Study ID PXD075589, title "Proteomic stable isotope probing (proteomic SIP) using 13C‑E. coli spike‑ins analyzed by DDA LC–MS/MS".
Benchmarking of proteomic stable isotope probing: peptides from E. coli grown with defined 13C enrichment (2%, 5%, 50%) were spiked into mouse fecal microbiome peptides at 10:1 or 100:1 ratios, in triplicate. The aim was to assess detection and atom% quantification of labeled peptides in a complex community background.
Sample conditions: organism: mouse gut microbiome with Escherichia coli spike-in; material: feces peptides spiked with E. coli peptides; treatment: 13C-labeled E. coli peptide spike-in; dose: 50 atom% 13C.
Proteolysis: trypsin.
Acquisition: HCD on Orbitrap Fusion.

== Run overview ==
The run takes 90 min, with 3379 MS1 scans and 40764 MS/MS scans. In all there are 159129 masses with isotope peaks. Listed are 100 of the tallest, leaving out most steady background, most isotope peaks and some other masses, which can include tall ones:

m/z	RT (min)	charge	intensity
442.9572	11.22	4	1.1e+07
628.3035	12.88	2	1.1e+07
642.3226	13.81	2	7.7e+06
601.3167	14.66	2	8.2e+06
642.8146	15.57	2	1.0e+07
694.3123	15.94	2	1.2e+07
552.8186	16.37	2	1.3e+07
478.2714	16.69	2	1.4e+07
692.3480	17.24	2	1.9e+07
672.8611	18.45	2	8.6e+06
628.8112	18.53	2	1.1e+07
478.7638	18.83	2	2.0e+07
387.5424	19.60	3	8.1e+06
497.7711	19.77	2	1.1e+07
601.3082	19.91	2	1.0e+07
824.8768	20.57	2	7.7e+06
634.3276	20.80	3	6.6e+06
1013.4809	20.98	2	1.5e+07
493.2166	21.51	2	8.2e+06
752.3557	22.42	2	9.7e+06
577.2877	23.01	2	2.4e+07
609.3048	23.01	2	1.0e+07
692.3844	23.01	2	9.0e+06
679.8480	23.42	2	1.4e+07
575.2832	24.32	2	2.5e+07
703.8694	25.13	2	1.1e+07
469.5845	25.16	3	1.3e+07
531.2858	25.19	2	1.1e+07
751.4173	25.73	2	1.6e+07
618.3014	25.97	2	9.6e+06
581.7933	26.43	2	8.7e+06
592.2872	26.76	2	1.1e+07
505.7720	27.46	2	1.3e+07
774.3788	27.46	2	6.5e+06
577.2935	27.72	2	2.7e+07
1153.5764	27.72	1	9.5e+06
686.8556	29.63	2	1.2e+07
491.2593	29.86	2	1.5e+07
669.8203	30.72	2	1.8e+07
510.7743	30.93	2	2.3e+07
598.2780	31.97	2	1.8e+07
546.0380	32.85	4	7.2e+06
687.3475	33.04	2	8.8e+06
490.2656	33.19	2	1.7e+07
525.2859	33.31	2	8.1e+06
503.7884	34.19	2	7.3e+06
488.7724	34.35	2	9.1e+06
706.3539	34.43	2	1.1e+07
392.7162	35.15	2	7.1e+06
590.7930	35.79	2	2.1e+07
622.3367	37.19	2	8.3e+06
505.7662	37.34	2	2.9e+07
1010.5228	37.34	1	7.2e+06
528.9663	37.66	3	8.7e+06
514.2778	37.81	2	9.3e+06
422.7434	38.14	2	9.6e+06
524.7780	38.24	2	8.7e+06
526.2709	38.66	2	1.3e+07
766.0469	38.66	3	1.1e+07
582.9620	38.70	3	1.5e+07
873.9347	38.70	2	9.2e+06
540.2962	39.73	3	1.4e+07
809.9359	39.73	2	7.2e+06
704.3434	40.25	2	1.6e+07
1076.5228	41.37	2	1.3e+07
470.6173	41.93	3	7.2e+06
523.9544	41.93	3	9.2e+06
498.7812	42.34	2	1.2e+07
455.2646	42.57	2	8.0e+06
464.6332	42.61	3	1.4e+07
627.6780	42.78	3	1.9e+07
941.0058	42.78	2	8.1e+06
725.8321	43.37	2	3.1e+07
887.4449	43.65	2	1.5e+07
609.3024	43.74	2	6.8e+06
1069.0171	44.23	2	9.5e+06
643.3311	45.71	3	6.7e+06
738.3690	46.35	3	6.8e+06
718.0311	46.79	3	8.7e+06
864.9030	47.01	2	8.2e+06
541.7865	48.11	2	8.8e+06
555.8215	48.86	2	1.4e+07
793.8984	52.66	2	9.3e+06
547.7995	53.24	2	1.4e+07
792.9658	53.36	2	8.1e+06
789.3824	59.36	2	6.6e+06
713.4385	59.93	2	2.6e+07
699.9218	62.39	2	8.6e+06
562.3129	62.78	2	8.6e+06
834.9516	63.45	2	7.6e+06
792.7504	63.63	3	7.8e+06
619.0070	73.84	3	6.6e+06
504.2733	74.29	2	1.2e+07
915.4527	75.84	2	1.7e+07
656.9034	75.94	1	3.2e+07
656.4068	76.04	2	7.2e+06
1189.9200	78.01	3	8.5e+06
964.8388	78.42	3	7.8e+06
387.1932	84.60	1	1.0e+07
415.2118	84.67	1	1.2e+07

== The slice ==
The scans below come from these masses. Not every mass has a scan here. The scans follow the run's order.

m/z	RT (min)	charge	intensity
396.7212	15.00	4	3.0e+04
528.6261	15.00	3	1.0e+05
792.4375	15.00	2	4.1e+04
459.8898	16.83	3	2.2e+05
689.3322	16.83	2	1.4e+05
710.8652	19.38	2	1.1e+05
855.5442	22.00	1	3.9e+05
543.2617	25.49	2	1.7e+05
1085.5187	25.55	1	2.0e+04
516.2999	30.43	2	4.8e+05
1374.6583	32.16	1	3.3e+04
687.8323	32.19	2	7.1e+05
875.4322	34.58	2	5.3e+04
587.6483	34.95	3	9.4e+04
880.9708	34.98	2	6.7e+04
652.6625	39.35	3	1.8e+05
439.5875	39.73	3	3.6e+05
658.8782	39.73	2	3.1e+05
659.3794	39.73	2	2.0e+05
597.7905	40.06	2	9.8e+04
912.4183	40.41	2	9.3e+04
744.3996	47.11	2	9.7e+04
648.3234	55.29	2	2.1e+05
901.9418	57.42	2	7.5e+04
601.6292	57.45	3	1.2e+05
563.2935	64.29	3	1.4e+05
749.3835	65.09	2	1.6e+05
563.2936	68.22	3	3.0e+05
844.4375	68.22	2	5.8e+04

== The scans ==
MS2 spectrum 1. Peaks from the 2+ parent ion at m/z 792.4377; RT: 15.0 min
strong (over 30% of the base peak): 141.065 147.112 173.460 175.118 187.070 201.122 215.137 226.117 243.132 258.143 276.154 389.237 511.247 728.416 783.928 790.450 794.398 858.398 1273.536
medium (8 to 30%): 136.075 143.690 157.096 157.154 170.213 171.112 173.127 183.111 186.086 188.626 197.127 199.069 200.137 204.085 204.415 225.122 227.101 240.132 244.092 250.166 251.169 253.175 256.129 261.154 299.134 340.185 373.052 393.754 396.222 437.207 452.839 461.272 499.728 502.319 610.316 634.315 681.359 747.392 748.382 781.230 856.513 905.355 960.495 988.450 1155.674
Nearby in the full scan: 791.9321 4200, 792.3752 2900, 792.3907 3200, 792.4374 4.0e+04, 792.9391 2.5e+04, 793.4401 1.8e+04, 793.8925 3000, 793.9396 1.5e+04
Peak identities:
147.112	y1
276.154	y2
389.237	y3
502.319	y4
728.416	y6
856.513	y7
1155.674	y10
243.132	b2
258.143	y2-18
225.122	b2-18
215.137	a2
783.928	prec-17^2+
244.092	int(GEG)
340.185	int(PEI)
Leading candidate: ELGEGNKKPEILEK
Conf.: almost certain, 99%

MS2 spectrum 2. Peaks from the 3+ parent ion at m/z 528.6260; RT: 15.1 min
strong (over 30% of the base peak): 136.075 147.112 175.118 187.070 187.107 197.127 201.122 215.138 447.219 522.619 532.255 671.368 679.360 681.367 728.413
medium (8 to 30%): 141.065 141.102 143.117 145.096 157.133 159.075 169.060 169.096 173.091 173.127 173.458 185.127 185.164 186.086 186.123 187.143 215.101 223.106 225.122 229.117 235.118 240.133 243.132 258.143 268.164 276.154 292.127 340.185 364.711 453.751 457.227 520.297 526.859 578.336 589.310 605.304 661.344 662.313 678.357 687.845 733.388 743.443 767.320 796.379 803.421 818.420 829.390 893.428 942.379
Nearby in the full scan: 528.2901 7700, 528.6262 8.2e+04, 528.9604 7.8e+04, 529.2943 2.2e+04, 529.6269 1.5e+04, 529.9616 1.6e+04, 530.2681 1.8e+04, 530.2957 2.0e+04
The same neutral mass as scan 1, in a different charge state and at about the same time. Recurring here: that scan's b2, y1, y2 and y6.
Peak identities:
147.112	y1
276.154	y2
728.413	y6
364.711	y6^2+
578.336	y10^2+
671.368	y12^2+
243.132	b2
258.143	y2-18
225.122	b2-18
589.310	b11-18^2+
215.138	a2
522.619	prec-18^3+
340.185	int(PEI)
Leading candidate: ELGEGNKKPEILEK
Conf.: highly likely, 90%

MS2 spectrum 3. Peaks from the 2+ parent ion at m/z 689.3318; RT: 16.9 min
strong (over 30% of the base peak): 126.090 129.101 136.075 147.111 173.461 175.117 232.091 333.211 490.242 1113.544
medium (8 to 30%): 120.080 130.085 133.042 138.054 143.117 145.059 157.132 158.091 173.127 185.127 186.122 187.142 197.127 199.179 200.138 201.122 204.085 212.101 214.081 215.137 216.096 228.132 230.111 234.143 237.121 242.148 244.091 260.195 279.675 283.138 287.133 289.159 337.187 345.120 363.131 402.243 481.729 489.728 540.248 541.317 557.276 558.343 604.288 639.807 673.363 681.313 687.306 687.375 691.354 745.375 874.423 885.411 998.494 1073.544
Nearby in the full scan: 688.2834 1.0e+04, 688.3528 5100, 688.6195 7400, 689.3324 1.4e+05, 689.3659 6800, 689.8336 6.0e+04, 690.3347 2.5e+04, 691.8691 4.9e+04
Peak identities:
175.117	y1
289.159	y2
402.243	y3
558.343	y4
673.363	y5
145.059	b2
232.091	b3
363.131	b4
158.091	y1-17
541.317	y4-17
885.411	y7-17
998.494	y8-17
214.081	b3-18
345.120	b4-18
Leading candidate: SGSMLNDDRLNR
Conf.: almost certain, 99%

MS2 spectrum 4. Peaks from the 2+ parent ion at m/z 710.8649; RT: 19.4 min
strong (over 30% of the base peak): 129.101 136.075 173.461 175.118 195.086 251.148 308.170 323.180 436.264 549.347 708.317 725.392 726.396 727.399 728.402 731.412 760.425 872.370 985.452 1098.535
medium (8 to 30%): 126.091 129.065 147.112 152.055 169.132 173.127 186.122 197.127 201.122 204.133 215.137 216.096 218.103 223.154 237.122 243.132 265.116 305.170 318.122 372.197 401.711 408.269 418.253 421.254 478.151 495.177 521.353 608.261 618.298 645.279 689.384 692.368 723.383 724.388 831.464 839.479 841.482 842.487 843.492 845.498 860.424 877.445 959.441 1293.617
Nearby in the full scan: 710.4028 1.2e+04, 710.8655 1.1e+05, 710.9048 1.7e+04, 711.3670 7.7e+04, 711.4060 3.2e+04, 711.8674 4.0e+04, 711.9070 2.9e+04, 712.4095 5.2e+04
Peak identities:
175.118	y1
495.177	y3
608.261	y4
872.370	y6
985.452	y7
1098.535	y8
618.298	y9^2+
186.122	b2
323.180	b3
436.264	b4
549.347	b5
318.122	y2-17
478.151	y3-17
305.170	b3-18
418.253	b4-18
408.269	a4
521.353	a5
308.170	int(GHL)
421.254	int(GHLL)
136.075	imm Y
Leading candidate: KGHLLYTLC(cam)C(cam)R
Conf.: about even, 50%
Also possible: KGHLIYTLC(cam)C(cam)R, about even, 50%

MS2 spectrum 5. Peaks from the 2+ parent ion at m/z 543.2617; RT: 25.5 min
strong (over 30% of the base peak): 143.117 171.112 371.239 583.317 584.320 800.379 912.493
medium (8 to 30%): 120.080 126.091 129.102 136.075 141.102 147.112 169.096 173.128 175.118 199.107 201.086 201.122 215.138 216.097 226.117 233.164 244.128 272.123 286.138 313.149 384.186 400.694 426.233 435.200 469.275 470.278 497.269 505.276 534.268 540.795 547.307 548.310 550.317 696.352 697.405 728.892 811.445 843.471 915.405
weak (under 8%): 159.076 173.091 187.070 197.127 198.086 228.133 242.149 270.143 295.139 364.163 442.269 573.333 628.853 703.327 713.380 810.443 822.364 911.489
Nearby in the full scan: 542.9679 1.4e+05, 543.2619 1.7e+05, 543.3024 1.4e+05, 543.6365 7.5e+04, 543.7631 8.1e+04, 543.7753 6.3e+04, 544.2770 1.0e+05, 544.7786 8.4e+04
Peak identities:
147.112	y1
703.327	y5
800.379	y6
400.694	y6^2+
915.405	y7
171.112	b2
286.138	b3
129.102	y1-18
143.117	a2
136.075	imm Y
Leading candidate: AVDPTEYYK
Conf.: highly likely, 95%

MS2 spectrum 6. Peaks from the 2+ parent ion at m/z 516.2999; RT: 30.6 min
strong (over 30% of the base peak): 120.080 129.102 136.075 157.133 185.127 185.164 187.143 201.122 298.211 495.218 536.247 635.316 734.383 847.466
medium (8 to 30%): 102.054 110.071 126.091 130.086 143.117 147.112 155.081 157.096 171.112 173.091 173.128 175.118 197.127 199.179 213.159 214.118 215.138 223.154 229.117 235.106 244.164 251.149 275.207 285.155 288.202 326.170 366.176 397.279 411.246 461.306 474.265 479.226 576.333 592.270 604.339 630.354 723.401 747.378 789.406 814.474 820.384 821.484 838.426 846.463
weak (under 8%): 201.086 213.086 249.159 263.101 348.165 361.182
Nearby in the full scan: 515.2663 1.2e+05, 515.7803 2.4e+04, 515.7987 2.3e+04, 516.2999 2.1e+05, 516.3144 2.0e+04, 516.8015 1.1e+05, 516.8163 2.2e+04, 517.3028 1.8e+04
Peak identities:
147.112	y1
479.226	y5
536.247	y6
635.316	y7
734.383	y8
847.466	y9
185.127	b2
298.211	b3
397.279	b4
129.102	y1-18
130.086	y1-17
157.133	a2
214.118	int(VGG)
Leading candidate: AIIVVGGGSMK
Conf.: almost certain, 99%

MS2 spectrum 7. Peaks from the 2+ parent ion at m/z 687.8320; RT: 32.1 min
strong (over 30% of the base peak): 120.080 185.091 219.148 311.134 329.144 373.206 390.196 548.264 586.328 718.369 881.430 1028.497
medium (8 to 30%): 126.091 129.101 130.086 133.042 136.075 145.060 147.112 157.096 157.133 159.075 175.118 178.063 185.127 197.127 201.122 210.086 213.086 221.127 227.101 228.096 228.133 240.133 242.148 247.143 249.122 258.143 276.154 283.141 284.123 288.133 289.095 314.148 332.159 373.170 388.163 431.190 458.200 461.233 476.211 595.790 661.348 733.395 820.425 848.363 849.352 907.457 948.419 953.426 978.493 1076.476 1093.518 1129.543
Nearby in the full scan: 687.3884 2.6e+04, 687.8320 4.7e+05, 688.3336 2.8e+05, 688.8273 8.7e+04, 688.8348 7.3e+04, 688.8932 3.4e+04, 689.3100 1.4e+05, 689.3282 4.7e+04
Peak identities:
147.112	y1
276.154	y2
390.196	y3
461.233	y4
548.264	y5
661.348	y6
718.369	y7
881.430	y8
1028.497	y9
1129.543	y10
145.060	b2
129.101	y1-18
130.086	y1-17
258.143	y2-18
373.170	y3-17
228.096	b3-18
329.144	b4-18
476.211	b5-18
159.075	int(SA)
201.122	int(LS)
221.127	int(TF-28)
249.122	int(TF)
120.080	imm F
136.075	imm Y
Leading candidate: GSTTFYGLSANEK
Conf.: almost certain, 99%
Likely co-fragmented peptide: GEPDASSFPSGGLR, 2+, precursor 688.83. Ions: y1 175.118, b3 284.123, y6 586.328, y7 733.395, y8 820.425, y9 907.457, y10 978.493, y11 1093.518

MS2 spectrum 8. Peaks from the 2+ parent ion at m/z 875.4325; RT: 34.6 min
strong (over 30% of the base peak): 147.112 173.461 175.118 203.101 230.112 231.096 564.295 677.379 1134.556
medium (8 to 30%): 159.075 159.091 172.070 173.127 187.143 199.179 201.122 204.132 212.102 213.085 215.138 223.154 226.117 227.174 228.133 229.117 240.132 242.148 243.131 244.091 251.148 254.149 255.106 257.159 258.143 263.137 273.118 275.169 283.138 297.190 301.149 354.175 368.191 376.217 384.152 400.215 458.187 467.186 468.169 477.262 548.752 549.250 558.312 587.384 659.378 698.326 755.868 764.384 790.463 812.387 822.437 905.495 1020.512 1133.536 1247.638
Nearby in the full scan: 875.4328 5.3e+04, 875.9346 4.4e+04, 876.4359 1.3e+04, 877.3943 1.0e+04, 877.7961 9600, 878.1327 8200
Peak identities:
147.112	y1
275.169	y2
376.217	y3
477.262	y4
564.295	y5
677.379	y6
790.463	y7
905.495	y8
1020.512	y9
1134.556	y10
1247.638	y11
231.096	b2
257.159	y2-18
258.143	y2-17
213.085	b2-18
384.152	b4-18
203.101	a2
255.106	int(NGT-18)
273.118	int(NGT)
458.187	int(LNDD)
Leading candidate: TENGTLNDDIISTTQK
Conf.: almost certain, 99%

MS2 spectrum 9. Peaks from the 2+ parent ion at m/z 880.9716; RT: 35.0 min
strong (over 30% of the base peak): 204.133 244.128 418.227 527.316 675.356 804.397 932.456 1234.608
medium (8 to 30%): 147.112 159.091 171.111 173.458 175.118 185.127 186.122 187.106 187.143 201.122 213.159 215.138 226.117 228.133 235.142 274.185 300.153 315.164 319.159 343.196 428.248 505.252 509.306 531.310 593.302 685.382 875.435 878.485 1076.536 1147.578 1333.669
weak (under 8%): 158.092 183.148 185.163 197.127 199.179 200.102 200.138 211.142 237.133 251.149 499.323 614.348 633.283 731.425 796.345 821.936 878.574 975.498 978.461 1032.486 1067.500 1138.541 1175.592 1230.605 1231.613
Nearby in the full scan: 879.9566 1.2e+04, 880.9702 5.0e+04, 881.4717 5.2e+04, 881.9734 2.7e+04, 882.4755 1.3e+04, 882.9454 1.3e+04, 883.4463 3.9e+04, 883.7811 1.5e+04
Peak identities:
147.112	y1
204.133	y2
319.159	y3
418.227	y4
531.310	y5
731.425	y7
975.498	y9
1076.536	y10
1147.578	y11
1234.608	y12
1333.669	y13
185.127	b2
300.153	b3
428.248	b4
527.316	b5
614.348	b6
685.382	b7
1230.605	b12
186.122	y2-18
187.106	y2-17
509.306	b5-18
499.323	a5
315.164	int(ADK)
343.196	int(DKV)
1231.613	b12 13C
Leading candidate: LADKVSATEDSIIVDGK
Conf.: almost certain, 99%

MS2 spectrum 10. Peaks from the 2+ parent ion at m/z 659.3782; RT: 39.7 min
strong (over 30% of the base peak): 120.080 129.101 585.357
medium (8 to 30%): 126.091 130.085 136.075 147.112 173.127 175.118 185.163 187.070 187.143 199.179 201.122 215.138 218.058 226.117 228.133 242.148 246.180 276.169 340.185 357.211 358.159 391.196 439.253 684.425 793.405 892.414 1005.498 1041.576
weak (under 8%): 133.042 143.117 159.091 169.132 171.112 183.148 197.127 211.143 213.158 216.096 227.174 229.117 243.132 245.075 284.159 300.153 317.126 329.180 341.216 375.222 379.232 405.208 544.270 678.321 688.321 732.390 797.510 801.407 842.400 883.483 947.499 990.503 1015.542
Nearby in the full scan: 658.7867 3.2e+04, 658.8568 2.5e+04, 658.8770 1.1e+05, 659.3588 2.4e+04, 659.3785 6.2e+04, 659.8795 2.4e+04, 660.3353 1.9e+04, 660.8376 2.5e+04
Peak identities:
147.112	y1
246.180	y2
375.222	y3
585.357	y5
684.425	y6
797.510	y7
1041.576	y9
276.169	b2
391.196	b3
732.390	b6
129.101	y1-18
130.085	y1-17
357.211	y3-18
340.185	int(PIE)
358.159	int(DEI)
439.253	int(EIVP)
120.080	imm F
Leading candidate: FKDEIVPIEVK selected as M+1
Conf.: almost certain, 99%

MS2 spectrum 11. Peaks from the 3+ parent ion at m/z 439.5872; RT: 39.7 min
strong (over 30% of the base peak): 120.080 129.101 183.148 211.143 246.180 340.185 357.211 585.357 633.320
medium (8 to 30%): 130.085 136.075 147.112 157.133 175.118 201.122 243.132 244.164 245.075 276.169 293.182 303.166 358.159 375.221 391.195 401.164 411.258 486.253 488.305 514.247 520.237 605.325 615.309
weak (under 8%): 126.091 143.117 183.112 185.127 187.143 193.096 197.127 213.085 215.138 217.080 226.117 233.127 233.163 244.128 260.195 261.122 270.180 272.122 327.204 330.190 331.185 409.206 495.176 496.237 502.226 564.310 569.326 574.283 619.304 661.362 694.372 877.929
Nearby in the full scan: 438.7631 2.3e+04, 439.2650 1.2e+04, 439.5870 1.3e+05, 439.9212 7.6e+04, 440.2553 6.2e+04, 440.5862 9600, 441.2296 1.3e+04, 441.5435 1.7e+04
Peak identities:
147.112	y1
246.180	y2
375.221	y3
488.305	y4
585.357	y5
293.182	y5^2+
276.169	b2
391.195	b3
520.237	b4
633.320	b5
129.101	y1-18
130.085	y1-17
357.211	y3-18
502.226	b4-18
615.309	b5-18
605.325	a5
183.148	int(PI-28)
197.127	int(VP)
211.143	int(PI)
215.138	int(EI-28)
217.080	int(DE-28)
243.132	int(EI)
244.128	int(KD)
245.075	int(DE)
340.185	int(PIE)
358.159	int(DEI)
486.253	int(KDEI)
120.080	imm F
Leading candidate: FKDEIVPIEVK
Conf.: almost certain, 99%

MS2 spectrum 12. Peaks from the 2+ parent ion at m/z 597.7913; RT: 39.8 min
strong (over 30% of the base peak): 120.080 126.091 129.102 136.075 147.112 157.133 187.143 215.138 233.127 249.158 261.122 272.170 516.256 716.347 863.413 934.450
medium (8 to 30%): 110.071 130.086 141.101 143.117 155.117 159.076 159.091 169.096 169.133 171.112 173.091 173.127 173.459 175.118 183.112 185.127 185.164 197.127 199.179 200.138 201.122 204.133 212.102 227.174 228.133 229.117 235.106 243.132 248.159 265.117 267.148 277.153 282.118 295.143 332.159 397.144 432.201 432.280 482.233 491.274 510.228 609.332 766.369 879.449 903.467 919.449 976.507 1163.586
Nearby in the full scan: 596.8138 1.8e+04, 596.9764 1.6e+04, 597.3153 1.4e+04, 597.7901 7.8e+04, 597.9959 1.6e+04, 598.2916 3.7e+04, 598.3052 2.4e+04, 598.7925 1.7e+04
Peak identities:
175.118	y1
272.170	y2
432.201	y3
716.347	y6
863.413	y7
934.450	y8
516.256	y9^2+
261.122	b2
332.159	b3
233.127	a2
120.080	imm F
136.075	imm Y
Leading candidate: YPAFGNLC(cam)PR
Conf.: almost certain, 99%

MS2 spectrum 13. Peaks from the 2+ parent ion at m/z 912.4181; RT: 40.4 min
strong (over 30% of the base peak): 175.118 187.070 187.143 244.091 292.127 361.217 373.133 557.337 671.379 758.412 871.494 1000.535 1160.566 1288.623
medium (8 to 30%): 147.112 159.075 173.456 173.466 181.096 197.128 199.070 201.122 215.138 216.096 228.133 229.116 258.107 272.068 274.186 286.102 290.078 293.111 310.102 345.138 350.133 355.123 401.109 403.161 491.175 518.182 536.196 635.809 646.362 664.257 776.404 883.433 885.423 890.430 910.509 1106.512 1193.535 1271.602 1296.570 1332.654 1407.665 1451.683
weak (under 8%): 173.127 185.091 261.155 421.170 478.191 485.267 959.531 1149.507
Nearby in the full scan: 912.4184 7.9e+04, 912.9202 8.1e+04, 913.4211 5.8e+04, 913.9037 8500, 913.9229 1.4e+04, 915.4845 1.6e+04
Peak identities:
175.118	y1
274.186	y2
361.217	y3
557.337	y5
671.379	y6
758.412	y7
871.494	y8
1000.535	y9
1160.566	y10
1288.623	y11
1451.683	y12
187.070	b2
244.091	b3
373.133	b4
536.196	b5
664.257	b6
1271.602	y11-17
635.809	y11-18^2+
355.123	b4-18
518.182	b5-18
159.075	a2
216.096	a3
345.138	a4
173.127	int(IS-28)
197.128	int(PV)
201.122	int(IS)
258.107	int(AGE)
272.068	int(C(cam)E-18)
290.078	int(C(cam)E)
292.127	int(YQ)
293.111	int(EY)
350.133	int(GEY)
403.161	int(C(cam)EI)
421.170	int(EYQ)
478.191	int(GEYQ)
Leading candidate: DAGEYQC(cam)EISNPVSVR
Conf.: almost certain, 99%

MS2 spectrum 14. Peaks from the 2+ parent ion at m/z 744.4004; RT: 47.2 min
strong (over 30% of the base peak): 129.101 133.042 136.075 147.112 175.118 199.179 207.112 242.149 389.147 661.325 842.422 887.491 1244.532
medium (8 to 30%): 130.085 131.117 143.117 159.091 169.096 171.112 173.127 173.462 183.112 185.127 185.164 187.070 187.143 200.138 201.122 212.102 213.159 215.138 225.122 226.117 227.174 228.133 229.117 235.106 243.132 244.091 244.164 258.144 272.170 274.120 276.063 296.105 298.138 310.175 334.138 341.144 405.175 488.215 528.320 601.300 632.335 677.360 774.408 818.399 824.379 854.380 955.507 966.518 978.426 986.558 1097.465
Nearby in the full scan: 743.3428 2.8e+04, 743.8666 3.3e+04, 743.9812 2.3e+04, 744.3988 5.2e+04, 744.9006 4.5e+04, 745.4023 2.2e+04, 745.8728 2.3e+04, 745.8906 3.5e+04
Peak identities:
147.112	y1
661.325	y7
774.408	y8
887.491	y9
986.558	y10
229.117	b2
389.147	b3
601.300	b5
129.101	y1-18
130.085	y1-17
258.144	y2-17
201.122	a2
228.133	int(LGG)
488.215	int(DC(cam)LV)
133.042	imm C(cam)
Leading candidate: LDC(cam)LVILGGNGTQK
Conf.: about even, 50%
Also possible: LDC(cam)IVILGGNGTQK, about even, 50%

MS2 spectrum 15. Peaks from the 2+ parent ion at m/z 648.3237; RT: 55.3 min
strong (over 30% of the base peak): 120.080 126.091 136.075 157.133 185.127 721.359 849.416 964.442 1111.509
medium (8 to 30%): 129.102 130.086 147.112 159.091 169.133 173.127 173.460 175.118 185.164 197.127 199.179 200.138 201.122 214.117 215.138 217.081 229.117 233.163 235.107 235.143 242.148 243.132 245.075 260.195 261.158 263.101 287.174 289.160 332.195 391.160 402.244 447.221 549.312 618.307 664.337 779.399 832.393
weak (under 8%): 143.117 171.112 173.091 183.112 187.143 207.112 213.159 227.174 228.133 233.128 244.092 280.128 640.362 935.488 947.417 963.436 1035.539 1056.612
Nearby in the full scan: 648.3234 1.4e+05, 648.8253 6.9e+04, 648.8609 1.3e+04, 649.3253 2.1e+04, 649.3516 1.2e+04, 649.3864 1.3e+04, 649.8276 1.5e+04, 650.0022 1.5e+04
Peak identities:
175.118	y1
289.160	y2
402.244	y3
549.312	y4
664.337	y5
721.359	y6
849.416	y7
964.442	y8
1111.509	y9
185.127	b2
332.195	b3
447.221	b4
832.393	y7-17
947.417	y8-17
157.133	a2
200.138	int(LN-28)
228.133	int(LN)
233.163	int(LF-28)
235.107	int(FD-28)
244.092	int(DQ)
261.158	int(LF)
263.101	int(FD)
391.160	int(FDQ)
120.080	imm F
Leading candidate: ALFDQGDFLNR
Conf.: almost certain, 99%

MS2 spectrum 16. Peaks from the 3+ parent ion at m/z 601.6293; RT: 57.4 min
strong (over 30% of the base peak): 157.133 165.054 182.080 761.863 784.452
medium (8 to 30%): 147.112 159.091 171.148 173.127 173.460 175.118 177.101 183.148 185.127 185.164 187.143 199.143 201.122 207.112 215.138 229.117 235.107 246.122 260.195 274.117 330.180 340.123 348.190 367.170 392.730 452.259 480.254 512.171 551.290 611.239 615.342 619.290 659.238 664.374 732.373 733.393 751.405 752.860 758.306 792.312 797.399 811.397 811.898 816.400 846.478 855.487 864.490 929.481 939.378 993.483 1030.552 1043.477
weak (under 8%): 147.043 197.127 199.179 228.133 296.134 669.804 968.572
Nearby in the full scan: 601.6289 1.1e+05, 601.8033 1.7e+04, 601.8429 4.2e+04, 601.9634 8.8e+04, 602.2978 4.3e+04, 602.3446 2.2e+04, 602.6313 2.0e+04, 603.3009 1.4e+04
Peak identities:
182.080	y1
792.312	y7
939.378	y8
185.127	b2
480.254	b5
551.290	b6
664.374	b7
751.405	b8
864.490	b9
761.863	b15^2+
811.397	b16^2+
733.393	b8-18
846.478	b9-18
752.860	b15-18^2+
157.133	a2
452.259	a5
296.134	int(ASH)
330.180	int(SIF-18)
340.123	int(DHS)
348.190	int(SIF)
367.170	int(ASHA)
811.898	b16^2+ 13C
Leading candidate: ALASHALSIFGDHSDVY
Conf.: almost certain, 99%

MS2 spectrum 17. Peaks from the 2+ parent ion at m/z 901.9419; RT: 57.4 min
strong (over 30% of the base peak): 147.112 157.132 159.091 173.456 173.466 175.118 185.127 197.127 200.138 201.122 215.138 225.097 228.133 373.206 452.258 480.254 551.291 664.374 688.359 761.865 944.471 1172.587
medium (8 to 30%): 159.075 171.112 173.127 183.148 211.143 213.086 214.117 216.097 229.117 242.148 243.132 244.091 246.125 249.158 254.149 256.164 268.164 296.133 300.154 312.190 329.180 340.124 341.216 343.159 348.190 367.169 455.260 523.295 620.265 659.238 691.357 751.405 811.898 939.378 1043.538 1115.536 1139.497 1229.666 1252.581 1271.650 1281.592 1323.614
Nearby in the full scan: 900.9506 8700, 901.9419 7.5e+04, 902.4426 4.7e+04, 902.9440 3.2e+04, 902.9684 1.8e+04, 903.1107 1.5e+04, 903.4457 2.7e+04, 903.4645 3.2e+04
Same neutral mass as scan 16, at another charge and at about the same time. The peaks in common include scan 16's b2, b5, b6, b7, b8, b15^2+ and y8.
Peak identities:
620.265	y5
939.378	y8
1139.497	y10
1252.581	y11
1323.614	y12
185.127	b2
256.164	b3
480.254	b5
551.291	b6
664.374	b7
751.405	b8
761.865	b15^2+
157.132	a2
452.258	a5
523.295	a6
296.133	int(ASH)
340.124	int(DHS)
348.190	int(SIF)
367.169	int(ASHA)
Leading candidate: ALASHALSIFGDHSDVY
Conf.: almost certain, 99%

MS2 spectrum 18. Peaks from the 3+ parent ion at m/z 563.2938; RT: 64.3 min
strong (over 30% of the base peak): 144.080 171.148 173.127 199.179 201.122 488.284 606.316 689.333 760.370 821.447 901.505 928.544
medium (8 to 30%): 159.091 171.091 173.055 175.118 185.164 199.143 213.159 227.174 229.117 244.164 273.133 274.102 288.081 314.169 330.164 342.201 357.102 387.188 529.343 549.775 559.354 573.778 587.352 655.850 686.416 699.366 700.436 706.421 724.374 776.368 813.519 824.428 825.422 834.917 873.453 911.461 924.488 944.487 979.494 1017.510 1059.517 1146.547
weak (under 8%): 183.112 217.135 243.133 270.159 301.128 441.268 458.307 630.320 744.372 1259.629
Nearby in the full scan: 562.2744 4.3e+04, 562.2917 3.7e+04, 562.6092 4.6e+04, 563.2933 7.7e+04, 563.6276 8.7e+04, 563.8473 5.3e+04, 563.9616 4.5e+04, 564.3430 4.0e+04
Peak identities:
689.333	y6
760.370	y7
873.453	y8
944.487	y9
1059.517	y10
1146.547	y11
573.778	y11^2+
1259.629	y12
630.320	y12^2+
201.122	b2
330.164	b3
744.372	b7
183.112	b2-18
173.127	a2
274.102	int(SDA)
342.201	int(LEV)
387.188	int(ISDA)
Leading candidate: SLEVISDALAGFNHSK
Conf.: almost certain, 99%

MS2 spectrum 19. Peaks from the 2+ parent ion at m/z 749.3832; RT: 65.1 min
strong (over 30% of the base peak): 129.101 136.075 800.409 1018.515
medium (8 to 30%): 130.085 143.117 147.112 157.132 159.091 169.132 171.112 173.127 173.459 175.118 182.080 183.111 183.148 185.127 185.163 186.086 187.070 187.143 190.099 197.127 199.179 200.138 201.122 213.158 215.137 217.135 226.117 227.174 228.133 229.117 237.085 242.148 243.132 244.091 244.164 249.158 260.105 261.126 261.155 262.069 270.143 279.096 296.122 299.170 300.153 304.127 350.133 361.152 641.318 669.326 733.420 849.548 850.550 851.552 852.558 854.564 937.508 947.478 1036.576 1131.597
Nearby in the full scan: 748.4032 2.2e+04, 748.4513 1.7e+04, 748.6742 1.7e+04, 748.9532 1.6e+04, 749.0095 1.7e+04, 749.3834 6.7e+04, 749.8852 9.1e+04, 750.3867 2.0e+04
Peak identities:
182.080	y1
296.122	y2
800.409	b7
947.478	b8
1018.515	b9
1131.597	b10
279.096	y2-17
350.133	y3-17
299.170	int(LAN)
136.075	imm Y
Leading candidate: KLDQDTVFALANY
Conf.: almost certain, 99%

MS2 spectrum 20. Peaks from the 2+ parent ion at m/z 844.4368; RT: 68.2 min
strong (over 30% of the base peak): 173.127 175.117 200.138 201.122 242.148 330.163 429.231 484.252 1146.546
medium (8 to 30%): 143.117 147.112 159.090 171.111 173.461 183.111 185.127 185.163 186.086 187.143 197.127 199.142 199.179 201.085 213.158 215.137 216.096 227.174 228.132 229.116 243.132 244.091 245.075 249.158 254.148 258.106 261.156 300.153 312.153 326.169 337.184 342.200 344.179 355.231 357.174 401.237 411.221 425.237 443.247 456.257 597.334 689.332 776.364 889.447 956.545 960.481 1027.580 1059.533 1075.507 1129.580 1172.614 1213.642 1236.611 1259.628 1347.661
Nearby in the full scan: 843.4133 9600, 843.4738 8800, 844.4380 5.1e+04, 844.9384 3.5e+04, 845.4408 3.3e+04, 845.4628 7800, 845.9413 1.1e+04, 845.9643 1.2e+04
The same neutral mass as scan 18, in a different charge state, but 4 min later. Shared peaks include that scan's b2, b3, y6, y11 and y12.
Peak identities:
147.112	y1
689.332	y6
1146.546	y11
1259.628	y12
201.122	b2
330.163	b3
429.231	b4
183.111	b2-18
312.153	b3-18
411.221	b4-18
173.127	a2
401.237	a4
242.148	int(LAG)
300.153	int(DAL)
342.200	int(LEV)
Leading candidate: SLEVISDALAGFNHSK
Conf.: highly likely, 90%

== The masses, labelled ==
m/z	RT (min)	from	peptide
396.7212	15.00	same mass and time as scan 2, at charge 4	ELGEGNKKPEILEK
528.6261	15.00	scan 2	ELGEGNKKPEILEK
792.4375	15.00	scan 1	ELGEGNKKPEILEK
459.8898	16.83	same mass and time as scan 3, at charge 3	SGSMLNDDRLNR
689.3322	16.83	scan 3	SGSMLNDDRLNR
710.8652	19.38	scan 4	KGHLLYTLC(cam)C(cam)R (I or L uncertain)
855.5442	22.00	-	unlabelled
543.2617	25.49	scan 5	AVDPTEYYK
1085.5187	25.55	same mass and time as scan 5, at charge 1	AVDPTEYYK
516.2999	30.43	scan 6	AIIVVGGGSMK
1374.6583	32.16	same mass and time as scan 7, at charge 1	GSTTFYGLSANEK
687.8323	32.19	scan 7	GSTTFYGLSANEK
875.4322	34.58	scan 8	TENGTLNDDIISTTQK
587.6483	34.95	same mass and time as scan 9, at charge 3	LADKVSATEDSIIVDGK
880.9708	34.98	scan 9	LADKVSATEDSIIVDGK
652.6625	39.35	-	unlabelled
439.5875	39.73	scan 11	FKDEIVPIEVK
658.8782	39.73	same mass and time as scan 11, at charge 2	FKDEIVPIEVK
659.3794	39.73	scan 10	FKDEIVPIEVK selected as M+1
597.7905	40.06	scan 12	YPAFGNLC(cam)PR
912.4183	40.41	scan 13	DAGEYQC(cam)EISNPVSVR
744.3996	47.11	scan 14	LDC(cam)LVILGGNGTQK (I or L uncertain)
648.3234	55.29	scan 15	ALFDQGDFLNR
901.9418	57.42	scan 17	ALASHALSIFGDHSDVY
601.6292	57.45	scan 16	ALASHALSIFGDHSDVY
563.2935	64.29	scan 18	SLEVISDALAGFNHSK
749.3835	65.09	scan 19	KLDQDTVFALANY
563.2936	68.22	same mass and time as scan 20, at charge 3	SLEVISDALAGFNHSK
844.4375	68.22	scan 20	SLEVISDALAGFNHSK